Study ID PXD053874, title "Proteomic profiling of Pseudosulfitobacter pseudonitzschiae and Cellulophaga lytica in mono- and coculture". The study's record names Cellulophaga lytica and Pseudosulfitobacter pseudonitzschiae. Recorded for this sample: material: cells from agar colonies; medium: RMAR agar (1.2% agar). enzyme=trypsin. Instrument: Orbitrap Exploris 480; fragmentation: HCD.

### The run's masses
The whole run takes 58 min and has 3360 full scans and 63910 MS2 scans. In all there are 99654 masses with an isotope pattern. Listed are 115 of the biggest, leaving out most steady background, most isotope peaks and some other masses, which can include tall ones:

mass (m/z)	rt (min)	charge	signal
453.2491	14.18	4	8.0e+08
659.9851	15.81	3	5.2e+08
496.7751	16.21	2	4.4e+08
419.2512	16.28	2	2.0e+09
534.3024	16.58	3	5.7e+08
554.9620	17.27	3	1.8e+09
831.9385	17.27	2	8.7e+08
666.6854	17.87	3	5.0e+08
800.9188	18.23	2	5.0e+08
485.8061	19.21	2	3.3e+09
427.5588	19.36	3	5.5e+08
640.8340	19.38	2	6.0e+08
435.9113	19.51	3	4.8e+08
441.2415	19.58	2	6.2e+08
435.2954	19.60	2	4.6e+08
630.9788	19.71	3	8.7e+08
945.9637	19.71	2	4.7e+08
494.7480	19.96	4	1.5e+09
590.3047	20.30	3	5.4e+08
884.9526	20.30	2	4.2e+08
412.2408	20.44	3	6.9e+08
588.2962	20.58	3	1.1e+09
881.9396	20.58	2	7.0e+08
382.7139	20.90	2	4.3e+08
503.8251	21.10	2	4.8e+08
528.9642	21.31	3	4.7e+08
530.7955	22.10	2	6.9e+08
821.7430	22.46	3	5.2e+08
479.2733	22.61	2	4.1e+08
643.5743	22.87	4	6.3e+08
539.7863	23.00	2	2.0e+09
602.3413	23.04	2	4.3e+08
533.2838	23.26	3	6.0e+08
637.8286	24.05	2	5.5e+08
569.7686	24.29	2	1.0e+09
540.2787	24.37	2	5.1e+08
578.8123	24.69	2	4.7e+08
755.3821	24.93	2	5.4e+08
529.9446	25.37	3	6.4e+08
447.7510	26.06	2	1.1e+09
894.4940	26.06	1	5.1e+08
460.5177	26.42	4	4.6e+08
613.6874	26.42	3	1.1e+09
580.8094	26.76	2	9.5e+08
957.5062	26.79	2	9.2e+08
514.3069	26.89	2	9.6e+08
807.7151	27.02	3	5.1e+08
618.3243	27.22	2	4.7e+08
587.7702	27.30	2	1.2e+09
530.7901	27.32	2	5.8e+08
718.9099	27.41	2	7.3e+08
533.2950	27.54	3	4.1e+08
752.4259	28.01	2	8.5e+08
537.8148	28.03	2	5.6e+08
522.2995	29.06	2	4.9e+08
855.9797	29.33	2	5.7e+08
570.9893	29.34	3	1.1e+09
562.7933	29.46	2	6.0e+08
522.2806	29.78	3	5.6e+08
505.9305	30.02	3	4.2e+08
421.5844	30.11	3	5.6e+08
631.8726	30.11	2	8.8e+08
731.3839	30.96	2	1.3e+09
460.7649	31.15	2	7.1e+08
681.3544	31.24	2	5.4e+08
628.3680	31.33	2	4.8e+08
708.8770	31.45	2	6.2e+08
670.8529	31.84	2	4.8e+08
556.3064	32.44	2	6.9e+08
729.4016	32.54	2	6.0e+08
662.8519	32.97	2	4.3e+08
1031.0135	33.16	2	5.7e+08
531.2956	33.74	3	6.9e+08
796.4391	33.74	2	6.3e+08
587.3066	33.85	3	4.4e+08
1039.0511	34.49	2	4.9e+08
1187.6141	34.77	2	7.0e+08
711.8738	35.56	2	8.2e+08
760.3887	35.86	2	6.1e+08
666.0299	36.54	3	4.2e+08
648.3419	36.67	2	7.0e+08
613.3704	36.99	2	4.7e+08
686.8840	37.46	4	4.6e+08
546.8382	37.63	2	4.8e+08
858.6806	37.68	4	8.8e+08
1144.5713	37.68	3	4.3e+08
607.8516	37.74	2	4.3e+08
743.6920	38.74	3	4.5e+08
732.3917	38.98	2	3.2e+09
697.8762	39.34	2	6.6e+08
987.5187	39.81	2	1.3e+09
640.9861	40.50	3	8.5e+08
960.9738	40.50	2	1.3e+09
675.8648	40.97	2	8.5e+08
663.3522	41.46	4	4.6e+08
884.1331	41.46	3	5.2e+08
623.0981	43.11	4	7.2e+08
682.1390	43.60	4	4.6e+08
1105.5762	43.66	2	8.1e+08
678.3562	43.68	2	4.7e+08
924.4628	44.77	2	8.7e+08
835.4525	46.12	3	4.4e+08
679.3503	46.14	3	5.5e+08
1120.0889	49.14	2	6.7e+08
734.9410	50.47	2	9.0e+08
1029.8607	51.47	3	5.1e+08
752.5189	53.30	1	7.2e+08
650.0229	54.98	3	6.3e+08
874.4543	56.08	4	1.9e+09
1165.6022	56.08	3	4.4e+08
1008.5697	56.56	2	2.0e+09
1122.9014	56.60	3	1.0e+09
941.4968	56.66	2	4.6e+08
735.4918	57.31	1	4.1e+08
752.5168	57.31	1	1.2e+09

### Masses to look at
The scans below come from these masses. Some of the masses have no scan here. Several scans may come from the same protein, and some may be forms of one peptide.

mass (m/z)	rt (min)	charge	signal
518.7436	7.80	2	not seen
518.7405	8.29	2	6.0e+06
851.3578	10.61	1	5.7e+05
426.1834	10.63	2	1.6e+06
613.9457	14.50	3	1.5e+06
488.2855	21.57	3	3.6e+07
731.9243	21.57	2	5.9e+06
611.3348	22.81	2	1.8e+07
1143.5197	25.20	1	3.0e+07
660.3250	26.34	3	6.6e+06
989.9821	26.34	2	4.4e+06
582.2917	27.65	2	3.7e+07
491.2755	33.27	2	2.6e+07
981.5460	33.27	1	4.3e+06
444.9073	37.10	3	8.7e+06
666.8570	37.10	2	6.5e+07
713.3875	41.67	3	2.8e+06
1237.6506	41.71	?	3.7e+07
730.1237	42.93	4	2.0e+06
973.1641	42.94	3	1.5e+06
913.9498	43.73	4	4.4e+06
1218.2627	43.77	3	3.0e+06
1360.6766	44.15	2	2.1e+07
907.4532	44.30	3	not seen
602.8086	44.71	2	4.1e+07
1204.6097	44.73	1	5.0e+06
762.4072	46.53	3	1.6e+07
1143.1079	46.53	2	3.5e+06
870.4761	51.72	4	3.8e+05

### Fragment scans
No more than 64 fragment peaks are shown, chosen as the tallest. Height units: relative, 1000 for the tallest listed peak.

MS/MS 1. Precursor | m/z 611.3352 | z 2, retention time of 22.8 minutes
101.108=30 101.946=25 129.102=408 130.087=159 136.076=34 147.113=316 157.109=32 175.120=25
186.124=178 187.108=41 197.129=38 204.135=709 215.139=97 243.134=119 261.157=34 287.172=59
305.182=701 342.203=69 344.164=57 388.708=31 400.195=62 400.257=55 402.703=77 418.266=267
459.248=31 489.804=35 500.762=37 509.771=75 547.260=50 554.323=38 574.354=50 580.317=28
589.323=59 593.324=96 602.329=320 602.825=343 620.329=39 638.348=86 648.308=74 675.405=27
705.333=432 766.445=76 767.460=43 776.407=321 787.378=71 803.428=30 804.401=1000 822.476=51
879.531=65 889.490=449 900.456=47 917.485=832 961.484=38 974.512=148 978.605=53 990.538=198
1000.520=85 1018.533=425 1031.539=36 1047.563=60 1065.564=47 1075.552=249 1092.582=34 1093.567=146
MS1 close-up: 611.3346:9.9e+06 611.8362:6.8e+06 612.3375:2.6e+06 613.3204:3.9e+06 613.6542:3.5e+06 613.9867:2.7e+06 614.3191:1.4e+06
Best candidate: RNEFTGVLTGK, 0.99
Source protein: Glutamate dehydrogenase (Celly_1066, F0REU0)
Ion assignments: 101.108 immonium K | 129.102 y1-18 | 130.087 y1-17 | 147.113 y1 | 186.124 y2-18 | 187.108 y2-17 | 197.129 int(LT-18) | 204.135 y2 | 215.139 int(LT) | 287.172 y3-18 | 305.182 y3 | 344.164 b6-18^2 | 400.195 b3 | 400.257 y4-18 | 402.703 b7^2 | 418.266 y4 | 459.248 b8^2 | 500.762 b9-18^2 | 509.771 b9^2 | 547.260 b4 | 574.354 y6 | 602.329 precursor-18^2 | 602.825 precursor-17^2 | 648.308 b5 | 675.405 y7 | 705.333 b6 | 776.407 a7 | 787.378 b7-17 | 804.401 b7 | 822.476 y8 | 889.490 a8 | 900.456 b8-17 | 917.485 b8 | 990.538 a9 | 1000.520 b9-18 | 1018.533 b9 | 1047.563 a10 | 1065.564 y10 | 1075.552 b10

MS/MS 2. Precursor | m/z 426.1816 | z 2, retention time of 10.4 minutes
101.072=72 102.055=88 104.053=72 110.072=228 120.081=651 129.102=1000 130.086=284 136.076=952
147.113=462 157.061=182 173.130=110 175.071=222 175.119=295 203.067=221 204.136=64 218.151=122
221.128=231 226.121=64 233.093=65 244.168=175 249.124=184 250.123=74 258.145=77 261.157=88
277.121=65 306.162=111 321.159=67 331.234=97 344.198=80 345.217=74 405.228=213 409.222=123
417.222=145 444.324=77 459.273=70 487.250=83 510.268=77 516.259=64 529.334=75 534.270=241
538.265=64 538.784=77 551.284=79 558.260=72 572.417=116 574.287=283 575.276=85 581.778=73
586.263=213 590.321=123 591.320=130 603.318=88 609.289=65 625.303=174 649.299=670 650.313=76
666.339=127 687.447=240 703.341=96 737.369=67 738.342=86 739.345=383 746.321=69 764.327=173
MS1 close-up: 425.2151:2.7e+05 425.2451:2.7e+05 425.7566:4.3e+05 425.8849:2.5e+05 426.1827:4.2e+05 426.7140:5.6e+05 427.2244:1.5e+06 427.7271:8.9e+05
Best candidate: SDDEVMR, 0.99
Source protein: Glutamate dehydrogenase (Celly_1066, F0REU0)
Ion assignments: 102.055 immonium E | 104.053 immonium M | 175.071 a2 | 175.119 y1 | 203.067 b2 | 306.162 y2 | 405.228 y3 | 516.259 y4-18 | 534.270 y4 | 649.299 y5 | 746.321 y6-18 | 764.327 y6

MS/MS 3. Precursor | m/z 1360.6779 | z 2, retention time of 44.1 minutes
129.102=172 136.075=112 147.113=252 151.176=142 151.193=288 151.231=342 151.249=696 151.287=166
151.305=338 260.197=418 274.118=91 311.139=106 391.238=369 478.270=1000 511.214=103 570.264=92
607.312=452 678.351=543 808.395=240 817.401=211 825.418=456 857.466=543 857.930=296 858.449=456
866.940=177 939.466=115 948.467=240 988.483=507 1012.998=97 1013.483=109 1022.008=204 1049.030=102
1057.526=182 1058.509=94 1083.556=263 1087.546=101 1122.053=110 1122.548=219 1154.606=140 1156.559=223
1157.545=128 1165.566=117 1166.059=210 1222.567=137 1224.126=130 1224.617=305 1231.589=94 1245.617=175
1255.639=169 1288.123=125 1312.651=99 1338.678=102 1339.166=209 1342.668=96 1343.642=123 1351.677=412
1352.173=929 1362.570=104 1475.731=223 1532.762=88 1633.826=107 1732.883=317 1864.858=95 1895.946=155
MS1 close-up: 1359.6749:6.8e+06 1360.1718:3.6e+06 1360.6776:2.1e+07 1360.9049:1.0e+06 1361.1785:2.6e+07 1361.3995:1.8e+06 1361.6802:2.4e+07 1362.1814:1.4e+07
Best candidate: SWGGSLIRPEATGYGTVYFAESMLK, 0.99
Source protein: Glutamate dehydrogenase (Celly_1066, F0REU0)
Ion assignments: 129.102 y1-18 | 136.075 immonium Y | 147.113 y1 | 260.197 y2 | 274.118 b2 | 311.139 int(YF) | 391.238 y3 | 478.270 y4 | 570.264 b6-18 | 607.312 y5 | 678.351 y6 | 808.395 y7-17 | 817.401 b16^2 | 825.418 y7 | 857.466 b8 | 857.930 b17-18^2 | 866.940 b17^2 | 939.466 b18-18^2 | 948.467 b18^2 | 988.483 y8 | 1012.998 b19-18^2 | 1013.483 b19-17^2 | 1022.008 b19^2 | 1057.526 b20^2 | 1058.509 y19-17^2 | 1083.556 b10 | 1087.546 y9 | 1122.053 b21^2 | 1122.548 b21^2 isotope | 1154.606 b11 | 1156.559 b22-18^2 | 1165.566 b22^2 | 1166.059 b22^2 isotope | 1222.567 b23-17^2 | 1224.126 y23^2 | 1224.617 y23^2 isotope | 1245.617 y11 | 1255.639 b12 | 1312.651 b13 | 1351.677 precursor-18^2 | 1352.173 precursor-17^2 | 1475.731 b14 | 1532.762 b15 | 1633.826 b16 | 1732.883 b17 | 1895.946 b18

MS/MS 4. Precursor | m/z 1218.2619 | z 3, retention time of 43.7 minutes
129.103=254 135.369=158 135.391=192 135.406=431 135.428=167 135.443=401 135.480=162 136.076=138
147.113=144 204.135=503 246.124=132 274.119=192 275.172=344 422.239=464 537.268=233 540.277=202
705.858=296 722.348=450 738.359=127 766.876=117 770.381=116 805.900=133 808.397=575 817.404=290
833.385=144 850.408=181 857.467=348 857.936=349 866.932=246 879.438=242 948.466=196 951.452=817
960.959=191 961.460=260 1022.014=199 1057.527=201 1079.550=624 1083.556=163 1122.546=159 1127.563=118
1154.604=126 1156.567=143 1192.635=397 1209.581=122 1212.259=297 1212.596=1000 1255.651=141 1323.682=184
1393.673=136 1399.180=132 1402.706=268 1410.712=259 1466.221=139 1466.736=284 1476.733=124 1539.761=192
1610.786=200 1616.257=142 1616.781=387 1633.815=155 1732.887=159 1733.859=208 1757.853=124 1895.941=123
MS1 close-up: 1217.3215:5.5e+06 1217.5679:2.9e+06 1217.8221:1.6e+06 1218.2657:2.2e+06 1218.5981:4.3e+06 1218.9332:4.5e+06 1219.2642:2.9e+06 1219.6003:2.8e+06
Relative to scan 3, this peptide measures about 932.42 Da heavier. Recurring here: that scan's b16^2, b17, b17^2, b18, b18^2, b19^2, b20^2 and y1. Moved by the same mass: scan 3's y2 to 1192.635 (y11 here), y3 to 1323.682 (y12 here), y4 to 1410.712 (y13 here), y5 to 1539.761 (y14 here), y6 to 1610.786 (y15 here).
Best candidate: SWGGSLIRPEATGYGTVYFAESMLKTQGQDFAGK, 0.99
Source protein: Glutamate dehydrogenase (Celly_1066, F0REU0)
Ion assignments: 129.103 y1-18 | 136.076 immonium Y | 147.113 y1 | 204.135 y2 | 246.124 a2 | 274.119 b2 | 275.172 y3 | 422.239 y4 | 537.268 y5 | 540.277 y10^2 | 705.858 y13^2 | 722.348 y7 | 738.359 b14^2 | 766.876 b15^2 | 770.381 y14^2 | 805.900 y15^2 | 808.397 b16-18^2 | 817.404 b16^2 | 833.385 y8-17 | 850.408 y8 | 857.467 b8 | 857.936 b17-18^2 | 866.932 b17^2 | 879.438 y16^2 | 948.466 b18^2 | 951.452 y9 | 960.959 y17^2 | 961.460 y17^2 isotope | 1022.014 b19^2 | 1057.527 b20^2 | 1079.550 y10 | 1083.556 b10 | 1154.604 b11 | 1156.567 b22-18^2 | 1192.635 y11 | 1212.259 precursor-18^3 | 1212.596 precursor-17^3 | 1255.651 b12 | 1323.682 y12 | 1393.673 y13-17 | 1410.712 y13 | 1466.221 b27^2 | 1476.733 y27^2 | 1539.761 y14 | 1610.786 y15 | 1616.257 b30^2 | 1616.781 b16-17 | 1633.815 b16 | 1732.887 b17 | 1757.853 y16 | 1895.941 b18

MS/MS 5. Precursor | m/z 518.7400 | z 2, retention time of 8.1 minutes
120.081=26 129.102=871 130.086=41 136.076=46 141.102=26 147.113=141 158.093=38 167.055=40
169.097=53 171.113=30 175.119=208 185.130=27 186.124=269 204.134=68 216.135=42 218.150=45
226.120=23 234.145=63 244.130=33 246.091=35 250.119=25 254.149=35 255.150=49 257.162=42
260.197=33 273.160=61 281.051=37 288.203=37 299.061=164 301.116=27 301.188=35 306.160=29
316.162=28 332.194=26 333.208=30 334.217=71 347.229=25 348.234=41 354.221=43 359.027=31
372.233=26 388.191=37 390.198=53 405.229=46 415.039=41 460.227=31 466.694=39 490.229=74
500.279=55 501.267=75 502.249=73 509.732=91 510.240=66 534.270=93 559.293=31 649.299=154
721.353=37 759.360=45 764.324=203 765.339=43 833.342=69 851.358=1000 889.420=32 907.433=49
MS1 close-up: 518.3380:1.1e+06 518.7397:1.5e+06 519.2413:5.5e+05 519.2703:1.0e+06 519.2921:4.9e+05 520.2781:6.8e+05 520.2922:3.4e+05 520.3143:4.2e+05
Compared with scan 2, this peptide measures about 185.12 Da heavier. Shared peaks include that scan's y1, y2, y3, y4, y5 and y6.
Best candidate: GKSDDEVMR, 0.99
Source protein: Glutamate dehydrogenase (Celly_1066, F0REU0)
Ion assignments: 158.093 y1-17 | 169.097 b2-17 | 175.119 y1 | 186.124 b2 | 216.135 int(KS) | 306.160 y2 | 405.229 y3 | 490.229 y8^2 | 509.732 precursor-18^2 | 534.270 y4 | 649.299 y5 | 764.324 y6 | 833.342 y7-18 | 851.358 y7

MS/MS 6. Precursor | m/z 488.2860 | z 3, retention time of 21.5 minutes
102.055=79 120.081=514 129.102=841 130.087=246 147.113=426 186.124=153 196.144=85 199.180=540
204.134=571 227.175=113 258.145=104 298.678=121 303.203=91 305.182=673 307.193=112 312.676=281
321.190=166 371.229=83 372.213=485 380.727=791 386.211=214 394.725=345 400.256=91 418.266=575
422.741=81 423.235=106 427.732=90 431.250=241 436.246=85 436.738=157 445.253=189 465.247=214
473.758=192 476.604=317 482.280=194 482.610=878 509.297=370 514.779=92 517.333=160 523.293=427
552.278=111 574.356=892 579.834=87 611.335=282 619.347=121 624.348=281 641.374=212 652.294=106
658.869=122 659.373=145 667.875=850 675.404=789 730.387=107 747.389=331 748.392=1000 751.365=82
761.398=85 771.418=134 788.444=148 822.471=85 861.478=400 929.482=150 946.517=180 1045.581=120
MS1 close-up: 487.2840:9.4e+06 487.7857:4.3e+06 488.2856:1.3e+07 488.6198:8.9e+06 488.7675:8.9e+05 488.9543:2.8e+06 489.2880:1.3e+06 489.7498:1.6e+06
Relative to scan 1, the neutral mass is about 241.18 Da heavier. Recurring here: that scan's y1, y2, y3, y4, y6, y7 and y8. Shifted by that mass, divided by the ion's charge: that scan's b3 to 641.374 (b5 here), b4 to 788.444 (b6 here), b6 to 946.517 (b8 here), b7 to 1045.581 (b9 here), b7^2 to 523.293 (b9^2 here).
Best candidate: KIRNEFTGVLTGK, 0.99
Source protein: Glutamate dehydrogenase (Celly_1066, F0REU0)
Ion assignments: 102.055 immonium E | 120.081 immonium F | 129.102 y1-18 | 130.087 y1-17 | 147.113 y1 | 186.124 y2-18 | 204.134 y2 | 258.145 int(TGV) | 305.182 y3 | 312.676 b5-17^2 | 321.190 b5^2 | 371.229 int(TGVL) | 386.211 b6-17^2 | 394.725 b6^2 | 400.256 y4-18 | 418.266 y4 | 436.246 b7-18^2 | 436.738 b7-17^2 | 445.253 b7^2 | 465.247 b8-17^2 | 473.758 b8^2 | 482.280 precursor-18^3 | 482.610 precursor-17^3 | 514.779 b9-17^2 | 517.333 y5 | 523.293 b9^2 | 574.356 y6 | 579.834 b10^2 | 611.335 y11^2 | 624.348 b5-17 | 641.374 b5 | 658.869 b12^2 | 659.373 b12^2 isotope | 667.875 y12^2 | 675.404 y7 | 771.418 b6-17 | 788.444 b6 | 822.471 y8 | 929.482 b8-17 | 946.517 b8 | 1045.581 b9

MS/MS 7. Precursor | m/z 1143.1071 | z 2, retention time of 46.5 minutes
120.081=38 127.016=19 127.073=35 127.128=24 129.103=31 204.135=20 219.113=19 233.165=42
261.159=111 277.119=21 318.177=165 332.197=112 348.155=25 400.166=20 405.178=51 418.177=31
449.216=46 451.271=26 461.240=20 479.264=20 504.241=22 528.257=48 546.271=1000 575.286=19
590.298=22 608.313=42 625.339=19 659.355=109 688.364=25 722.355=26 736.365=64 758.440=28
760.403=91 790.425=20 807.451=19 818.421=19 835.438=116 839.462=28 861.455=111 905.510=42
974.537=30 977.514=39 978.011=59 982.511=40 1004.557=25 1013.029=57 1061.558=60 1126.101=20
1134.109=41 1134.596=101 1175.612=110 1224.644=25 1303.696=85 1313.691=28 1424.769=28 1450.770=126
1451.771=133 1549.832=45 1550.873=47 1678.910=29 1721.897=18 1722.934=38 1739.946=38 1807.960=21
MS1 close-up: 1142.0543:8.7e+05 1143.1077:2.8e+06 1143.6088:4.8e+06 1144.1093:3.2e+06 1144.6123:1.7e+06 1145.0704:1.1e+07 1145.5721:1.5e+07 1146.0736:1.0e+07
Best candidate: FLAFEQVFKNSLTTLPMGGGK, 0.99
Source protein: Glutamate dehydrogenase (Celly_1066, F0REU0)
Ion assignments: 120.081 immonium F | 129.103 y1-18 | 204.135 y2 | 219.113 int(AF) | 233.165 a2 | 261.159 b2 | 277.119 int(FE) | 318.177 y4 | 332.197 b3 | 348.155 int(AFE) | 400.166 int(PMGGG) | 405.178 int(FEQ) | 449.216 y5 | 451.271 a4 | 461.240 int(LAFE) | 479.264 b4 | 546.271 y6 | 590.298 b5-18 | 608.313 b5 | 659.355 y7 | 736.365 b6 | 760.403 y8 | 818.421 b7-17 | 835.438 b7 | 839.462 y16^2 | 861.455 y9 | 974.537 y10 | 977.514 y18^2 | 978.011 y18^2 isotope | 982.511 b8 | 1013.029 b18^2 | 1061.558 y11 | 1134.109 precursor-18^2 | 1134.596 precursor-17^2 | 1175.612 y12 | 1224.644 b10 | 1303.696 y13 | 1424.769 b12 | 1450.770 y14 | 1451.771 y14 isotope | 1549.832 y15 | 1721.897 b15-18 | 1722.934 b15-17 | 1739.946 b15

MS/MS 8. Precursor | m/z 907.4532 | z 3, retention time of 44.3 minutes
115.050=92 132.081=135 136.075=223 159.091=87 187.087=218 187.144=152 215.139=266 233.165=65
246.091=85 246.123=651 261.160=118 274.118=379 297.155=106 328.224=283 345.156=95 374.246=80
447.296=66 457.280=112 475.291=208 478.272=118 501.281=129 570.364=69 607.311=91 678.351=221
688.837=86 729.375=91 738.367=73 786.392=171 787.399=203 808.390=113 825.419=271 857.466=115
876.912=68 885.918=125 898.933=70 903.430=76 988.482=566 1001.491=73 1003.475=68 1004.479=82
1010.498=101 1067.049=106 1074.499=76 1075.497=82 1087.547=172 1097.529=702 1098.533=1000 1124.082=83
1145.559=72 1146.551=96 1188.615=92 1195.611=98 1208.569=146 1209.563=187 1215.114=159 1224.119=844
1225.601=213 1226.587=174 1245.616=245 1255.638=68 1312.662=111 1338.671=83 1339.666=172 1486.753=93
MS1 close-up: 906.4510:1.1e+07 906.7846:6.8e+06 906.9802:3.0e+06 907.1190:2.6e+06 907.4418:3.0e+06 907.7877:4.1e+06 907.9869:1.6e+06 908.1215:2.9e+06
The same neutral mass as scan 3, in a different charge state and at about the same time. The peaks in common include scan 3's y4, y5, y6, y7, y8, y9, y11 and y23^2.
Best candidate: SWGGSLIRPEATGYGTVYFAESMLK, 0.99
Source protein: Glutamate dehydrogenase (Celly_1066, F0REU0)
Ion assignments: 115.050 int(GG) | 136.075 immonium Y | 159.091 immonium W | 246.123 a2 | 274.118 b2 | 478.272 y4 | 607.311 y5 | 678.351 y6 | 738.367 b14^2 | 808.390 y7-17 | 825.419 y7 | 857.466 b8 | 988.482 y8 | 1001.491 y18-18^2 | 1010.498 y18^2 | 1067.049 y19^2 | 1087.547 y9 | 1188.615 y10 | 1195.611 y22^2 | 1215.114 y23-18^2 | 1224.119 y23^2 | 1245.616 y11 | 1255.638 b12 | 1312.662 b13

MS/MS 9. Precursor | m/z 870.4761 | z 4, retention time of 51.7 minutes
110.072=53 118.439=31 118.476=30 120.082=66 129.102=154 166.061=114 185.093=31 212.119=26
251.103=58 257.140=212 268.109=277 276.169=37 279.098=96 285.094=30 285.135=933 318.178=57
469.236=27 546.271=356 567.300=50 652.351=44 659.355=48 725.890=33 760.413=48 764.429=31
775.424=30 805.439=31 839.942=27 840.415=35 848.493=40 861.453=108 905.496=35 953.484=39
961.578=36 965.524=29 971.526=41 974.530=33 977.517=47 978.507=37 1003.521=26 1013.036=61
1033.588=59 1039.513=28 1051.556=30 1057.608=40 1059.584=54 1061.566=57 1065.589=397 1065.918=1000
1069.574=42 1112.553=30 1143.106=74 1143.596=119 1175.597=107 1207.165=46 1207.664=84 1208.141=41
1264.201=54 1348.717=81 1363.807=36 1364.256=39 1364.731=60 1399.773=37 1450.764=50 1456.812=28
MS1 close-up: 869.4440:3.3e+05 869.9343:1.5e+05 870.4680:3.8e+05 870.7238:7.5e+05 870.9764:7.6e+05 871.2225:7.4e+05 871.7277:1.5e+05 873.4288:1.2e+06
Against scan 7, the neutral mass is about 1193.68 Da heavier. Recurring here: scan 7's y7, y8, y9, y10, y11, y12, y14 and y18^2.
Best candidate: FHPSVNASILKFLAFEQVFKNSLTTLPMGGGK, 0.99
Source protein: Glutamate dehydrogenase (Celly_1066, F0REU0)
Ion assignments: 110.072 immonium H | 120.082 immonium F | 129.102 y1-18 | 185.093 int(PS) | 257.140 a2 | 276.169 int(KF) | 285.135 b2 | 318.178 y4 | 546.271 y6 | 652.351 y13^2 | 659.355 y7 | 725.890 y14^2 | 760.413 y8 | 775.424 y15^2 | 840.415 b8 | 861.453 y9 | 953.484 b9 | 965.524 b17^2 | 974.530 y10 | 977.517 y18^2 | 1013.036 y19^2 | 1061.566 y11 | 1065.589 y30^3 | 1065.918 y30^3 isotope | 1069.574 y20^2 | 1143.106 y21^2 | 1175.597 y12 | 1207.165 y22^2 | 1207.664 y22^2 isotope | 1450.764 y14

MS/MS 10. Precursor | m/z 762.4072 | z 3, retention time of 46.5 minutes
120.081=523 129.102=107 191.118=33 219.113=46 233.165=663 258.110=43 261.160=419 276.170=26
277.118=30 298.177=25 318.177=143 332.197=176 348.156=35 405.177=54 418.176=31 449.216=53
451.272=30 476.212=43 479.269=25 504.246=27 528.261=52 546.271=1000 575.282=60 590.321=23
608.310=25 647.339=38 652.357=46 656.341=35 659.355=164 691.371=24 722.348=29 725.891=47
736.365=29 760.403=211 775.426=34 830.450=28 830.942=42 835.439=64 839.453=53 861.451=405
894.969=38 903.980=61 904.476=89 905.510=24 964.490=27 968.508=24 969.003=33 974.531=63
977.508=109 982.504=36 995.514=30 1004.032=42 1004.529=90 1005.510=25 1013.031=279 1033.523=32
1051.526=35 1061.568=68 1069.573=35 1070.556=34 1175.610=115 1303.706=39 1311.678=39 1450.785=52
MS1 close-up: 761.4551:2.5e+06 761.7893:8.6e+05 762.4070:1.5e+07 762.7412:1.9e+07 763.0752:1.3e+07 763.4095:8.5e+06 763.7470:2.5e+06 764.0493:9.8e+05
Same neutral mass as scan 7, at another charge and at about the same time. Recurring here: scan 7's y9, y10, y11, y12, y13, y14, y16^2 and y18^2.
Best candidate: FLAFEQVFKNSLTTLPMGGGK, 0.99
Source protein: Glutamate dehydrogenase (Celly_1066, F0REU0)
Ion assignments: 120.081 immonium F | 129.102 y1-18 | 191.118 int(AF-28) | 219.113 int(AF) | 233.165 a2 | 258.110 int(EQ) | 261.160 b2 | 276.170 int(FK) | 277.118 int(FE) | 318.177 y4 | 332.197 b3 | 348.156 int(AFE) | 405.177 int(FEQ) | 449.216 y5 | 451.272 a4 | 476.212 int(AFEQ) | 479.269 b4 | 504.246 int(FEQV) | 546.271 y6 | 608.310 b5 | 647.339 b11-18^2 | 652.357 y13^2 | 656.341 b11^2 | 659.355 y7 | 725.891 y14^2 | 736.365 b6 | 760.403 y8 | 775.426 y15^2 | 830.450 y16-18^2 | 830.942 y16-17^2 | 835.439 b7 | 839.453 y16^2 | 861.451 y9 | 894.969 y17-18^2 | 903.980 y17^2 | 904.476 y17^2 isotope | 964.490 b8-18 | 968.508 y18-18^2 | 969.003 y18-17^2 | 974.531 y10 | 977.508 y18^2 | 982.504 b8 | 1004.032 b18-18^2 | 1004.529 b18-18^2 isotope | 1013.031 b18^2 | 1061.568 y11 | 1069.573 y20^2 | 1175.610 y12 | 1303.706 y13 | 1311.678 b11 | 1450.785 y14

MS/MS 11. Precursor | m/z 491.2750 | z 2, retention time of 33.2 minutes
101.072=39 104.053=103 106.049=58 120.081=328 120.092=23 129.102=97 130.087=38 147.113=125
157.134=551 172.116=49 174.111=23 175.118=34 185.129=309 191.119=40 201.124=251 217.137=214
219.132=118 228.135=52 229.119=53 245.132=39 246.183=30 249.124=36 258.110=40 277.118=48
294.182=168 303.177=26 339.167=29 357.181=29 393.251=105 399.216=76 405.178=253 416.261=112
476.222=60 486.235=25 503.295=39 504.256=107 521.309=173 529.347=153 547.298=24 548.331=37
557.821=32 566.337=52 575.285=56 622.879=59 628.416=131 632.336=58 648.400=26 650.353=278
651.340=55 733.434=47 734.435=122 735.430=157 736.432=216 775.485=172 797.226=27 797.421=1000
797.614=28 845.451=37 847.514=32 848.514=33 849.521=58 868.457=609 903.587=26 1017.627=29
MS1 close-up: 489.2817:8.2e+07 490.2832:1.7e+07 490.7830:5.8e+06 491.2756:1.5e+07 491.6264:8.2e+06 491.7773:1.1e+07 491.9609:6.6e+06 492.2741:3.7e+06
Best candidate: LAFEQVFK, 0.99
Source protein: Glutamate dehydrogenase (Celly_1066, F0REU0)
Ion assignments: 101.072 immonium Q | 120.081 immonium F | 129.102 y1-18 | 130.087 y1-17 | 147.113 y1 | 157.134 a2 | 185.129 b2 | 228.135 int(QV) | 249.124 int(FE-28) | 258.110 int(EQ) | 277.118 int(FE) | 294.182 y2 | 393.251 y3 | 399.216 y6^2 | 405.178 int(FEQ) | 503.295 y4-18 | 521.309 y4 | 632.336 y5-18 | 650.353 y5 | 797.421 y6 | 868.457 y7

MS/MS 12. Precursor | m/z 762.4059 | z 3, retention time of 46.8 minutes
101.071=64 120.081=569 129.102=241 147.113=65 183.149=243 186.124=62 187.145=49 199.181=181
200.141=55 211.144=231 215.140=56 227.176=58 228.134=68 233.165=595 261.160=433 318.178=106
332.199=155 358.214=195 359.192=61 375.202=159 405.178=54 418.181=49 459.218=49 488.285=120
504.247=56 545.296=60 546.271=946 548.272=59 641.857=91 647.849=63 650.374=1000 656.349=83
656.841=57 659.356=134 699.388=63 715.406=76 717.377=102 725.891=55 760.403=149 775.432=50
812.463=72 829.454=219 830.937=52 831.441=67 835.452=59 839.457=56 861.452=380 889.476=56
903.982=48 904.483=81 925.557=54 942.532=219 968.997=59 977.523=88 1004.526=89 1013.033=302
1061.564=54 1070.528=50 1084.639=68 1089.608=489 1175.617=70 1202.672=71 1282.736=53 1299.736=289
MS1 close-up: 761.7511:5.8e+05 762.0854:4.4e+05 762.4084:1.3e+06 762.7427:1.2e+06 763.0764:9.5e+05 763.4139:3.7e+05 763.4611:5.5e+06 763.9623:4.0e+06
The same neutral mass as scan 7, at another charge and at about the same time. The peaks in common include that scan's y6, y7, y8, y9, y11, y12, y16^2 and y18^2.
Best candidate: FLAFEQVFKNSLTTLPMGGGK, 0.99
Source protein: Glutamate dehydrogenase (Celly_1066, F0REU0)
Ion assignments: 101.071 immonium Q | 120.081 immonium F | 129.102 y1-18 | 147.113 y1 | 183.149 int(LP-28) | 186.124 y2-18 | 187.145 int(LT-28) | 200.141 int(QV-28) | 211.144 int(LP) | 215.140 int(LT) | 228.134 int(QV) | 233.165 a2 | 261.160 b2 | 318.178 y4 | 332.199 b3 | 375.202 int(QVF) | 405.178 int(FEQ) | 504.247 int(FEQV) | 546.271 y6 | 656.349 b11^2 | 659.356 y7 | 717.377 y14-17^2 | 725.891 y14^2 | 760.403 y8 | 775.432 y15^2 | 830.937 y16-17^2 | 831.441 y16-17^2 isotope | 839.457 y16^2 | 861.452 y9 | 903.982 y17^2 | 904.483 y17^2 isotope | 968.997 y18-17^2 | 977.523 y18^2 | 1004.526 b18-17^2 | 1013.033 b18^2 | 1061.564 y11 | 1175.617 y12

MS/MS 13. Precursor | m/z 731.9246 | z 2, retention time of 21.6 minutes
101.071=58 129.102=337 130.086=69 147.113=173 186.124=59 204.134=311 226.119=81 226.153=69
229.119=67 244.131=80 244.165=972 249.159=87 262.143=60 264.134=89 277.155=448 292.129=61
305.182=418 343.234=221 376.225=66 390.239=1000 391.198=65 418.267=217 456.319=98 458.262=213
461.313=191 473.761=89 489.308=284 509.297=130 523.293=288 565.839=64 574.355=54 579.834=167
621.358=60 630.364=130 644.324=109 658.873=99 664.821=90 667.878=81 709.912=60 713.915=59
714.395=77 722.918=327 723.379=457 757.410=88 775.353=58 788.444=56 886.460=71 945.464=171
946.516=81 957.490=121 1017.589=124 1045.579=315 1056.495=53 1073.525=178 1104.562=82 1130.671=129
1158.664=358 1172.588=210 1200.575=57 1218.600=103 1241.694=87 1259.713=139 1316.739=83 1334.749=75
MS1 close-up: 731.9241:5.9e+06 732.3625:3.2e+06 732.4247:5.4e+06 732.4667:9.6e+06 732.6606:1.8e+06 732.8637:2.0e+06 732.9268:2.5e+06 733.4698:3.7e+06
Same neutral mass as scan 6, in a different charge state and at about the same time. The peaks in common include that scan's b10^2, b12^2, y1, y2, y3, y4, y6 and y12^2.
Best candidate: KIRNEFTGVLTGK, 0.99
Source protein: Glutamate dehydrogenase (Celly_1066, F0REU0)
Ion assignments: 129.102 y1-18 | 130.086 y1-17 | 147.113 y1 | 186.124 y2-18 | 204.134 y2 | 305.182 y3 | 418.267 y4 | 473.761 b8^2 | 523.293 b9^2 | 574.355 y6 | 579.834 b10^2 | 621.358 b11-18^2 | 630.364 b11^2 | 658.873 b12^2 | 667.878 y12^2 | 722.918 precursor-18^2 | 788.444 b6 | 946.516 b8 | 1017.589 a9 | 1045.579 b9 | 1130.671 a10 | 1158.664 b10 | 1241.694 b11-18 | 1259.713 b11 | 1316.739 b12 | 1334.749 y12
Probable second peptide in the scan: DKNFAEIGEPVDK, charge 2, m/z 731.37; its peaks: 244.131 b2 | 458.262 y4 | 644.324 y6 | 757.410 y7 | 957.490 y9 | 1104.562 y10 | 1218.600 y11

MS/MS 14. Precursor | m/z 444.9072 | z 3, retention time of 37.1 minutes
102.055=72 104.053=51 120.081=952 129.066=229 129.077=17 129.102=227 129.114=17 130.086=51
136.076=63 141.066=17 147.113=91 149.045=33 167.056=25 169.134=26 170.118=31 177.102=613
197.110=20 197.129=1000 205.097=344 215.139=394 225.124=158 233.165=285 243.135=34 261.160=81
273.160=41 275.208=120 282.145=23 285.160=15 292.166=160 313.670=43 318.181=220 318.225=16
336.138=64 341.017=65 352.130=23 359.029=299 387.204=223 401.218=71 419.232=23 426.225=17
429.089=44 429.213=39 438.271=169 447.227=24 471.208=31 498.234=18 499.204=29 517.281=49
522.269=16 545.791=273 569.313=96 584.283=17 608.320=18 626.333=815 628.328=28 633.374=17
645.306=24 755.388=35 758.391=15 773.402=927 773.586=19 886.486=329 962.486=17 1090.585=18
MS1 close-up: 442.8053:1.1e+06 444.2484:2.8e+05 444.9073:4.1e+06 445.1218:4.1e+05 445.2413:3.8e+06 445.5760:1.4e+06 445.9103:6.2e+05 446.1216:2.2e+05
Best candidate: EIGFLFGMYKK, 0.99
Source protein: Glutamate dehydrogenase (Celly_1066, F0REU0)
Ion assignments: 102.055 a1 | 104.053 immonium M | 120.081 immonium F | 129.102 y1-18 | 130.086 y1-17 | 136.076 immonium Y | 147.113 y1 | 177.102 int(GF-28) | 205.097 int(GF) | 215.139 a2 | 225.124 b2-18 | 233.165 int(FL-28) | 243.135 b2 | 261.160 int(FL) | 275.208 y2 | 282.145 b3-18 | 285.160 y4^2 | 292.166 int(YK) | 313.670 y5^2 | 318.181 int(IGF) | 336.138 int(FGM) | 352.130 int(GMY) | 387.204 y6^2 | 419.232 a4 | 429.213 b4-18 | 438.271 y3 | 447.227 b4 | 499.204 int(FGMY) | 517.281 y8^2 | 545.791 y9^2 | 569.313 y4 | 626.333 y5 | 773.402 y6 | 886.486 y7 | 1090.585 y9

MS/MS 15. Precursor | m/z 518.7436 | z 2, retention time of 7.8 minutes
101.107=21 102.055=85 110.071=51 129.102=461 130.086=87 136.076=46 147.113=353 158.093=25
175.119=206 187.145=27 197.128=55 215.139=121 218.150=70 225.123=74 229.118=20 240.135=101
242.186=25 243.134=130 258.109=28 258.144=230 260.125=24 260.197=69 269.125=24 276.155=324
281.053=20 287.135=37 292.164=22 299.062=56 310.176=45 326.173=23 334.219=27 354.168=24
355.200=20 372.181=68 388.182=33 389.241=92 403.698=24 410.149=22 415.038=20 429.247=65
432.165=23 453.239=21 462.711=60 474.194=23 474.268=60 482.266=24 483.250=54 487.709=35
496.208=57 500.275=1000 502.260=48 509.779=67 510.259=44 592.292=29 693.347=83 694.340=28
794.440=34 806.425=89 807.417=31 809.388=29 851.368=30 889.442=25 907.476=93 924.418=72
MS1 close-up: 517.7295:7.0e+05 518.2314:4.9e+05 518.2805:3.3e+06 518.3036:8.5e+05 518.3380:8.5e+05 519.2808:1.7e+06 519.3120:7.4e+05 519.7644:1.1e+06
Best candidate: GKSDDEVMR, 0.80 or anything else, 0.20
Source protein: Glutamate dehydrogenase (Celly_1066, F0REU0), if the peptide is right
Ion assignments: 101.107 immonium K | 102.055 immonium E | 158.093 y1-17 | 175.119 y1 | 388.182 b4 | 851.368 y7

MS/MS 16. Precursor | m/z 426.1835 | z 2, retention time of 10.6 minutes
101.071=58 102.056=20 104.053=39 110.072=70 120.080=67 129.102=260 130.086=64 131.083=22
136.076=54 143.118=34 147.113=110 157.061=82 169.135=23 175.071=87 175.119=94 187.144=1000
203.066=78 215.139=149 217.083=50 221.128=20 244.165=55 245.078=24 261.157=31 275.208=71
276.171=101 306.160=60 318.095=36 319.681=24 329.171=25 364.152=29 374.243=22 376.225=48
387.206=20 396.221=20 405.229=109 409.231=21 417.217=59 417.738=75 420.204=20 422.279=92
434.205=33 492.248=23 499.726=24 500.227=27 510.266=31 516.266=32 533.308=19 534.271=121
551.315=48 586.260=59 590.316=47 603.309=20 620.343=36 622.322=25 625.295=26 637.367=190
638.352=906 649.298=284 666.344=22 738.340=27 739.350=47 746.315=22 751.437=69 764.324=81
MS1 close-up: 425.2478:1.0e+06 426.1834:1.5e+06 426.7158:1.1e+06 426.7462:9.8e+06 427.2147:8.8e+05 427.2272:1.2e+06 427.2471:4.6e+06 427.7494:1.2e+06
The same precursor as scan 2 and at about the same time. Shared peaks include scan 2's b2, y1, y2, y3, y4, y5 and y6.
Best candidate: SDDEVMR, 0.99
Source protein: Glutamate dehydrogenase (Celly_1066, F0REU0)
Ion assignments: 102.056 immonium E | 104.053 immonium M | 175.071 a2 | 175.119 y1 | 203.066 b2 | 306.160 y2 | 318.095 b3 | 405.229 y3 | 516.266 y4-18 | 534.271 y4 | 649.298 y5 | 746.315 y6-18 | 764.324 y6

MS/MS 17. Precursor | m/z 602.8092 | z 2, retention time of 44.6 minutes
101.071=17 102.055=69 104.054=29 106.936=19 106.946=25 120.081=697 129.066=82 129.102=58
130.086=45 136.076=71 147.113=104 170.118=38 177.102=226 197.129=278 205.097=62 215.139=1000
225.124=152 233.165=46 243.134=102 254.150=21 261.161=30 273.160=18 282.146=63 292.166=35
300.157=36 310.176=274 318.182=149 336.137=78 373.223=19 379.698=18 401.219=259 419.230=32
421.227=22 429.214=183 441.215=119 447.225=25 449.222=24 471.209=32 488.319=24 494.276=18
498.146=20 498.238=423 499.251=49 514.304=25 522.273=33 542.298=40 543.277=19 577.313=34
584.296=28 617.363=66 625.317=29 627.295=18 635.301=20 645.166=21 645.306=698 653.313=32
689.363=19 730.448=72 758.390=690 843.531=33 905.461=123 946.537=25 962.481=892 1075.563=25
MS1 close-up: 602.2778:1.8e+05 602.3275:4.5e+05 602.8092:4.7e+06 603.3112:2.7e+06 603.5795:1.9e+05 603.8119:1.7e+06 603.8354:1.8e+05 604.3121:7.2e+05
Against scan 14, the neutral mass is about 128.10 Da lighter. Shared peaks include that scan's b2, b4 and y1. Moved by the same mass: that scan's y3 to 310.176 (y2 here), y4 to 441.215 (y3 here), y5 to 498.238 (y4 here), y6 to 645.306 (y5 here), y7 to 758.390 (y6 here).
Best candidate: EIGFLFGMYK, 0.99
Source protein: Glutamate dehydrogenase (Celly_1066, F0REU0)
Ion assignments: 102.055 a1 | 104.054 immonium M | 120.081 immonium F | 129.102 y1-18 | 130.086 y1-17 | 136.076 immonium Y | 147.113 y1 | 177.102 int(GF-28) | 205.097 int(GF) | 215.139 a2 | 225.124 b2-18 | 233.165 int(FL-28) | 243.134 b2 | 261.161 int(FL) | 282.146 b3-18 | 292.166 y2-18 | 300.157 b3 | 310.176 y2 | 318.182 int(IGF) | 336.137 int(FGM) | 379.698 y6^2 | 419.230 a4 | 429.214 b4-18 | 441.215 y3 | 447.225 b4 | 449.222 int(LFGM) | 498.238 y4 | 542.298 b5-18 | 645.306 y5 | 689.363 b6-18 | 758.390 y6 | 905.461 y7 | 962.481 y8 | 1075.563 y9

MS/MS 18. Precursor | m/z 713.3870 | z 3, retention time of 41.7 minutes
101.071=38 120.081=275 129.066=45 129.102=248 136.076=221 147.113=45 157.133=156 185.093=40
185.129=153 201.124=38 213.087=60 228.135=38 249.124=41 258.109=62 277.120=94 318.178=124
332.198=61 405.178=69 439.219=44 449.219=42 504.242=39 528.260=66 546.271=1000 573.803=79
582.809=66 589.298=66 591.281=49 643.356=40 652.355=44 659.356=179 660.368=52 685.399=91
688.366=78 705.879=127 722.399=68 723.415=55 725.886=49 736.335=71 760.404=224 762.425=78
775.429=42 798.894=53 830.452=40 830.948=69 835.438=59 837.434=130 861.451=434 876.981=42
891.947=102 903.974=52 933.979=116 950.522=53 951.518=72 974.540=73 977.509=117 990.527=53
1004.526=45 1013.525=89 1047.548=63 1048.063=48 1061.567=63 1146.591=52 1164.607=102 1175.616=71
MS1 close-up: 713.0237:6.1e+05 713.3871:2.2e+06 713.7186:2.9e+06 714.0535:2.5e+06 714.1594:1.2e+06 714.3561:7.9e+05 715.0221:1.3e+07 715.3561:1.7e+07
Against scan 12, this peptide measures about 147.06 Da lighter. The peaks in common include scan 12's y8, y9, y11, y12, y14^2, y15^2, y17^2 and y18^2. Shifted by that mass, divided by the ion's charge: scan 12's b11^2 to 582.809 (b10^2 here).
Best candidate: LAFEQVFKNSLTTLPMGGGK, 0.99
Source protein: Glutamate dehydrogenase (Celly_1066, F0REU0)
Ion assignments: 101.071 immonium Q | 120.081 immonium F | 129.102 y1-18 | 147.113 y1 | 157.133 a2 | 185.129 b2 | 201.124 int(SL) | 228.135 int(QV) | 249.124 int(FE-28) | 258.109 int(EQ) | 277.120 int(FE) | 318.178 y4 | 332.198 b3 | 405.178 int(FEQ) | 449.219 y5 | 504.242 int(FEQV) | 546.271 y6 | 573.803 b10-18^2 | 582.809 b10^2 | 589.298 b5 | 643.356 y13-18^2 | 652.355 y13^2 | 659.356 y7 | 688.366 b6 | 725.886 y14^2 | 760.404 y8 | 775.429 y15^2 | 830.452 y16-18^2 | 830.948 y16-17^2 | 835.438 b7 | 861.451 y9 | 903.974 y17^2 | 974.540 y10 | 977.509 y18^2 | 1004.526 y19-17^2 | 1061.567 y11 | 1146.591 b10-18 | 1164.607 b10 | 1175.616 y12

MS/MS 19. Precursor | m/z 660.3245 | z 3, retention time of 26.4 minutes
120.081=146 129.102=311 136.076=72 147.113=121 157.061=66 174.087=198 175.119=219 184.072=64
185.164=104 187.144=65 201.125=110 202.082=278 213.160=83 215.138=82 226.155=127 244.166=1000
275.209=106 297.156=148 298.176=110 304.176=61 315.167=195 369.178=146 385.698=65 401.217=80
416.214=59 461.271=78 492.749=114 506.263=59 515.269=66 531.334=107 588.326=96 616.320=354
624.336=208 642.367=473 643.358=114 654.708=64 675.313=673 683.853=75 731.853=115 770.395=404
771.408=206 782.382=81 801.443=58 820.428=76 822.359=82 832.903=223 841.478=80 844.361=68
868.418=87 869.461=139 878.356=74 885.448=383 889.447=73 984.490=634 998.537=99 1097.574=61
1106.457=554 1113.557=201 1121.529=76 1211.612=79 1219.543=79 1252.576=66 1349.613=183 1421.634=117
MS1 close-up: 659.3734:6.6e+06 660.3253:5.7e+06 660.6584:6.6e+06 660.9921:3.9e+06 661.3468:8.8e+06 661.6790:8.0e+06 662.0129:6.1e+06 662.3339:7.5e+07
Best candidate: NSLTTLPMGGGKGGSDFDPK, 0.99
Source protein: Glutamate dehydrogenase (Celly_1066, F0REU0)
Ion assignments: 120.081 immonium F | 129.102 y1-18 | 147.113 y1 | 174.087 a2 | 184.072 b2-18 | 202.082 b2 | 226.155 y2-18 | 244.166 y2 | 297.156 b3-18 | 315.167 b3 | 416.214 b4 | 506.263 y4 | 675.313 y14^2 | 731.853 y15^2 | 782.382 y16^2 | 822.359 y8 | 832.903 y17^2 | 889.447 y18^2 | 1121.529 y12 | 1252.576 y13 | 1349.613 y14

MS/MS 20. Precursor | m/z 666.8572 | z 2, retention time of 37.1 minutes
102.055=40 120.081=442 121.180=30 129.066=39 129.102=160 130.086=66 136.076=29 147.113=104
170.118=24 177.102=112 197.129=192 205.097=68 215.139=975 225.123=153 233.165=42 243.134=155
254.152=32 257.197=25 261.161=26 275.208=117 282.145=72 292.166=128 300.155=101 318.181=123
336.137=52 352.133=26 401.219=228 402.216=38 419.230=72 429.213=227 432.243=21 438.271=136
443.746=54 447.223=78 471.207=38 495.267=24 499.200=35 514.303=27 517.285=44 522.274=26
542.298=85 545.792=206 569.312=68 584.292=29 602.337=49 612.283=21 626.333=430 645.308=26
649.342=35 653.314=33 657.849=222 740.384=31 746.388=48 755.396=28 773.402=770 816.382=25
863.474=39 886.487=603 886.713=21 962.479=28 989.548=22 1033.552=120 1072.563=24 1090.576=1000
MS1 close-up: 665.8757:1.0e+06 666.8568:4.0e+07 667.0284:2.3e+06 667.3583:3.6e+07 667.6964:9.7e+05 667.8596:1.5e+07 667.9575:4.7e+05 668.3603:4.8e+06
The same neutral mass as scan 14, in a different charge state and at about the same time. Shared peaks include that scan's y3, y4, y5, y6, y7, y8^2, y9 and y9^2.
Best candidate: EIGFLFGMYKK, 0.99
Source protein: Glutamate dehydrogenase (Celly_1066, F0REU0)
Ion assignments: 102.055 a1 | 120.081 immonium F | 129.102 y1-18 | 130.086 y1-17 | 136.076 immonium Y | 147.113 y1 | 177.102 int(GF-28) | 205.097 int(GF) | 215.139 a2 | 225.123 b2-18 | 233.165 int(FL-28) | 243.134 b2 | 257.197 y2-18 | 261.161 int(FL) | 275.208 y2 | 282.145 b3-18 | 292.166 int(YK) | 300.155 b3 | 318.181 int(IGF) | 336.137 int(FGM) | 352.133 int(GMY) | 419.230 a4 | 429.213 b4-18 | 438.271 y3 | 443.746 y7^2 | 447.223 b4 | 499.200 int(FGMY) | 517.285 y8^2 | 542.298 b5-18 | 545.792 y9^2 | 569.312 y4 | 602.337 y10^2 | 626.333 y5 | 657.849 precursor-18^2 | 746.388 b7-18 | 773.402 y6 | 886.487 y7 | 1033.552 y8 | 1090.576 y9

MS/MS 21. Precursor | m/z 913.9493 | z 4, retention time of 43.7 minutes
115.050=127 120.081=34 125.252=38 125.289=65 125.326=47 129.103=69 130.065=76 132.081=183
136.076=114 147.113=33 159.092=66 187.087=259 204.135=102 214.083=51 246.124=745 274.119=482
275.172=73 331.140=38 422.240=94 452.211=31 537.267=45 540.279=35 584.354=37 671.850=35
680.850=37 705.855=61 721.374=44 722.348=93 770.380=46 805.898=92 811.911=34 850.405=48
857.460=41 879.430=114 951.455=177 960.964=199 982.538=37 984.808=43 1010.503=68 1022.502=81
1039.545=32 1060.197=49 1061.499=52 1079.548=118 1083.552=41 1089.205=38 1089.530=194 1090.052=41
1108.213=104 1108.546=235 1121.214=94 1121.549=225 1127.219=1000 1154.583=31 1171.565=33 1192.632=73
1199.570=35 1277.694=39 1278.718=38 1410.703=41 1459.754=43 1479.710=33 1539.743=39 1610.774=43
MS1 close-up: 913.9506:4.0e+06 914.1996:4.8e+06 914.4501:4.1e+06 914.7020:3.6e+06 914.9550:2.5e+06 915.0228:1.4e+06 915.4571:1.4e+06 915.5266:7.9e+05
Same neutral mass as scan 4, in a different charge state and at about the same time. Recurring here: that scan's y13, y13^2, y14, y14^2, y15, y15^2, y16^2 and y17^2.
Best candidate: SWGGSLIRPEATGYGTVYFAESMLKTQGQDFAGK, 0.99
Source protein: Glutamate dehydrogenase (Celly_1066, F0REU0)
Ion assignments: 115.050 int(GG) | 120.081 immonium F | 129.103 y1-18 | 136.076 immonium Y | 147.113 y1 | 159.092 immonium W | 204.135 y2 | 246.124 a2 | 274.119 b2 | 275.172 y3 | 331.140 b3 | 422.240 y4 | 537.267 y5 | 540.279 y10^2 | 705.855 y13^2 | 722.348 y7 | 770.380 y14^2 | 805.898 y15^2 | 850.405 y8 | 857.460 b8 | 879.430 y16^2 | 951.455 y9 | 960.964 y17^2 | 984.808 y27^3 | 1010.503 y18^2 | 1022.502 y28^3 | 1060.197 y29^3 | 1079.548 y10 | 1083.552 b10 | 1089.205 y30^3 | 1089.530 y20^2 | 1108.213 y31^3 | 1108.546 y31^3 isotope | 1127.219 y32^3 | 1154.583 b11 | 1192.632 y11 | 1199.570 y22^2 | 1410.703 y13 | 1539.743 y14 | 1610.774 y15

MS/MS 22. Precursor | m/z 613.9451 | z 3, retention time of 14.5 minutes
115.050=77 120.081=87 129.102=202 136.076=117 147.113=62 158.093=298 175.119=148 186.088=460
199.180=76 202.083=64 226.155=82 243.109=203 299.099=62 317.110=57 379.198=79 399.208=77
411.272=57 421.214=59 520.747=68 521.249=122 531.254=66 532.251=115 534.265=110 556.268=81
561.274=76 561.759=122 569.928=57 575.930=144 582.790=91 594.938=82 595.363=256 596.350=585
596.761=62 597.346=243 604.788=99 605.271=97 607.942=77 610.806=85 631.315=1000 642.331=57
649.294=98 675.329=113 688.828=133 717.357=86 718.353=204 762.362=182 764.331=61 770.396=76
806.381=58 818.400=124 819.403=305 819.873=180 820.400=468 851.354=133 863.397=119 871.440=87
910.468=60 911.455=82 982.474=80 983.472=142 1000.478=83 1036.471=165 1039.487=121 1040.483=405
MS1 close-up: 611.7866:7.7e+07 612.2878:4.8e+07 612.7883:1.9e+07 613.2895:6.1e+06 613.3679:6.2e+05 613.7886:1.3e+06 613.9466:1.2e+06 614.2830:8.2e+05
Relative to scan 5, this peptide measures about 803.35 Da heavier. The peaks in common include that scan's y1, y4, y5, y6 and y7.
Best candidate: GGSDFDPKGKSDDEVMR, 0.99
Source protein: Glutamate dehydrogenase (Celly_1066, F0REU0)
Ion assignments: 115.050 b2 | 120.081 immonium F | 158.093 y1-17 | 175.119 y1 | 202.083 b3 | 299.099 b4-18 | 317.110 b4 | 411.272 int(PKGK) | 534.265 y4 | 575.930 y15^3 | 582.790 y10^2 | 594.938 y16^3 | 607.942 precursor-18^3 | 631.315 y11^2 | 649.294 y5 | 688.828 y12^2 | 762.362 y13^2 | 764.331 y6 | 819.873 y14^2 | 851.354 y7 | 863.397 y15^2 | 1036.471 y9

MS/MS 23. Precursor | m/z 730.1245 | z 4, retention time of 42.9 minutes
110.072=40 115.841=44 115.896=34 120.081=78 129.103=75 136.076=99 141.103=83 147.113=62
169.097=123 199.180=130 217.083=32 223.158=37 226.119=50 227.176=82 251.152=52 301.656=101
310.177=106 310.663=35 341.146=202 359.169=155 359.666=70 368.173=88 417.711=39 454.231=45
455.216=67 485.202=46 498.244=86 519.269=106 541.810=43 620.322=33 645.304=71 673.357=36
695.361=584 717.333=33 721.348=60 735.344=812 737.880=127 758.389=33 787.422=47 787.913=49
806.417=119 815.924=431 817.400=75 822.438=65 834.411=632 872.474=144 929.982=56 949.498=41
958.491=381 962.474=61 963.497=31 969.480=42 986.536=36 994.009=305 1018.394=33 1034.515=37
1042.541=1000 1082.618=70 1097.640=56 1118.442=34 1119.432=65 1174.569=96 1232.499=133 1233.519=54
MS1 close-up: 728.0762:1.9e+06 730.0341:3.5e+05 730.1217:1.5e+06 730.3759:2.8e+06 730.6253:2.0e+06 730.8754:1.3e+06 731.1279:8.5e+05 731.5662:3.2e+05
Compared with scan 17, the neutral mass is about 1712.87 Da heavier. The peaks in common include scan 17's y1, y2, y4, y5, y6 and y8.
Best candidate: HIGPNTDVPAGDIGVGGREIGFLFGMYK, 0.99
Source protein: Glutamate dehydrogenase (Celly_1066, F0REU0)
Ion assignments: 110.072 immonium H | 120.081 immonium F | 129.103 y1-18 | 136.076 immonium Y | 141.103 int(PA-28) | 147.113 y1 | 169.097 int(PA) | 217.083 int(TD) | 223.158 a2 | 226.119 int(PAG) | 251.152 b2 | 301.656 b6-18^2 | 310.177 y2 | 310.663 b6^2 | 341.146 int(PAGD) | 359.169 b7-18^2 | 359.666 b7-17^2 | 368.173 b7^2 | 417.711 b8^2 | 454.231 int(PAGDI) | 498.244 y4 | 519.269 b5 | 620.322 b6 | 645.304 y5 | 695.361 y20^3 | 717.333 b7-18 | 735.344 b7 | 737.880 y13^2 | 758.389 y6 | 787.422 y14^2 | 806.417 a8 | 815.924 y15^2 | 817.400 b8-17 | 834.411 b8 | 872.474 y16^2 | 929.982 y17^2 | 949.498 y18-18^2 | 958.491 y18^2 | 962.474 y8 | 994.009 y19^2 | 1042.541 y20^2 | 1174.569 b12

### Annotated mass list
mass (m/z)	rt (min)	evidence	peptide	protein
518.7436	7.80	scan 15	GKSDDEVMR (uncertain)	Glutamate dehydrogenase (F0REU0), if the peptide is right
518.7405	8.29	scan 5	GKSDDEVMR	Glutamate dehydrogenase (F0REU0)
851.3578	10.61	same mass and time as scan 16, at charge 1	SDDEVMR	Glutamate dehydrogenase (F0REU0)
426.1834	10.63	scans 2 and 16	SDDEVMR	Glutamate dehydrogenase (F0REU0)
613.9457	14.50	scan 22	GGSDFDPKGKSDDEVMR	Glutamate dehydrogenase (F0REU0)
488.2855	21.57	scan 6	KIRNEFTGVLTGK	Glutamate dehydrogenase (F0REU0)
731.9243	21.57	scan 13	KIRNEFTGVLTGK	Glutamate dehydrogenase (F0REU0)
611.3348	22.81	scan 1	RNEFTGVLTGK	Glutamate dehydrogenase (F0REU0)
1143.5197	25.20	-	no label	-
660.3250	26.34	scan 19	NSLTTLPMGGGKGGSDFDPK	Glutamate dehydrogenase (F0REU0)
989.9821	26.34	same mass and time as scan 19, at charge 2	NSLTTLPMGGGKGGSDFDPK	Glutamate dehydrogenase (F0REU0)
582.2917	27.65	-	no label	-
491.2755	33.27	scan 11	LAFEQVFK	Glutamate dehydrogenase (F0REU0)
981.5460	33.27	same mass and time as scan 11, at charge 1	LAFEQVFK	Glutamate dehydrogenase (F0REU0)
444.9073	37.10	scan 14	EIGFLFGMYKK	Glutamate dehydrogenase (F0REU0)
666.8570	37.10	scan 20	EIGFLFGMYKK	Glutamate dehydrogenase (F0REU0)
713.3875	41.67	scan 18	LAFEQVFKNSLTTLPMGGGK	Glutamate dehydrogenase (F0REU0)
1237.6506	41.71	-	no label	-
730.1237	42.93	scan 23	HIGPNTDVPAGDIGVGGREIGFLFGMYK	Glutamate dehydrogenase (F0REU0)
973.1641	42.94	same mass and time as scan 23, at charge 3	HIGPNTDVPAGDIGVGGREIGFLFGMYK	Glutamate dehydrogenase (F0REU0)
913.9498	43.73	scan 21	SWGGSLIRPEATGYGTVYFAESMLKTQGQDFAGK	Glutamate dehydrogenase (F0REU0)
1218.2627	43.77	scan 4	SWGGSLIRPEATGYGTVYFAESMLKTQGQDFAGK	Glutamate dehydrogenase (F0REU0)
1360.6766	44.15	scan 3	SWGGSLIRPEATGYGTVYFAESMLK	Glutamate dehydrogenase (F0REU0)
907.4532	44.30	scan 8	SWGGSLIRPEATGYGTVYFAESMLK	Glutamate dehydrogenase (F0REU0)
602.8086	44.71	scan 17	EIGFLFGMYK	Glutamate dehydrogenase (F0REU0)
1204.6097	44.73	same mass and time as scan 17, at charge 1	EIGFLFGMYK	Glutamate dehydrogenase (F0REU0)
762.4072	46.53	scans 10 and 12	FLAFEQVFKNSLTTLPMGGGK	Glutamate dehydrogenase (F0REU0)
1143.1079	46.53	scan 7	FLAFEQVFKNSLTTLPMGGGK	Glutamate dehydrogenase (F0REU0)
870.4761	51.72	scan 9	FHPSVNASILKFLAFEQVFKNSLTTLPMGGGK	Glutamate dehydrogenase (F0REU0)

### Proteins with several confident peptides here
- Scans 1, 2, 3, 4, 5, 6, 7, 8, 9, 10, 11, 12, 13, 14, 16, 17, 18, 19, 20, 21, 22 and 23: 15 peptides of Glutamate dehydrogenase (Celly_1066, F0REU0). These scans cover residues 95-143, 155-195 and 198-231 of its 447 residues. Scan 15 may belong here too.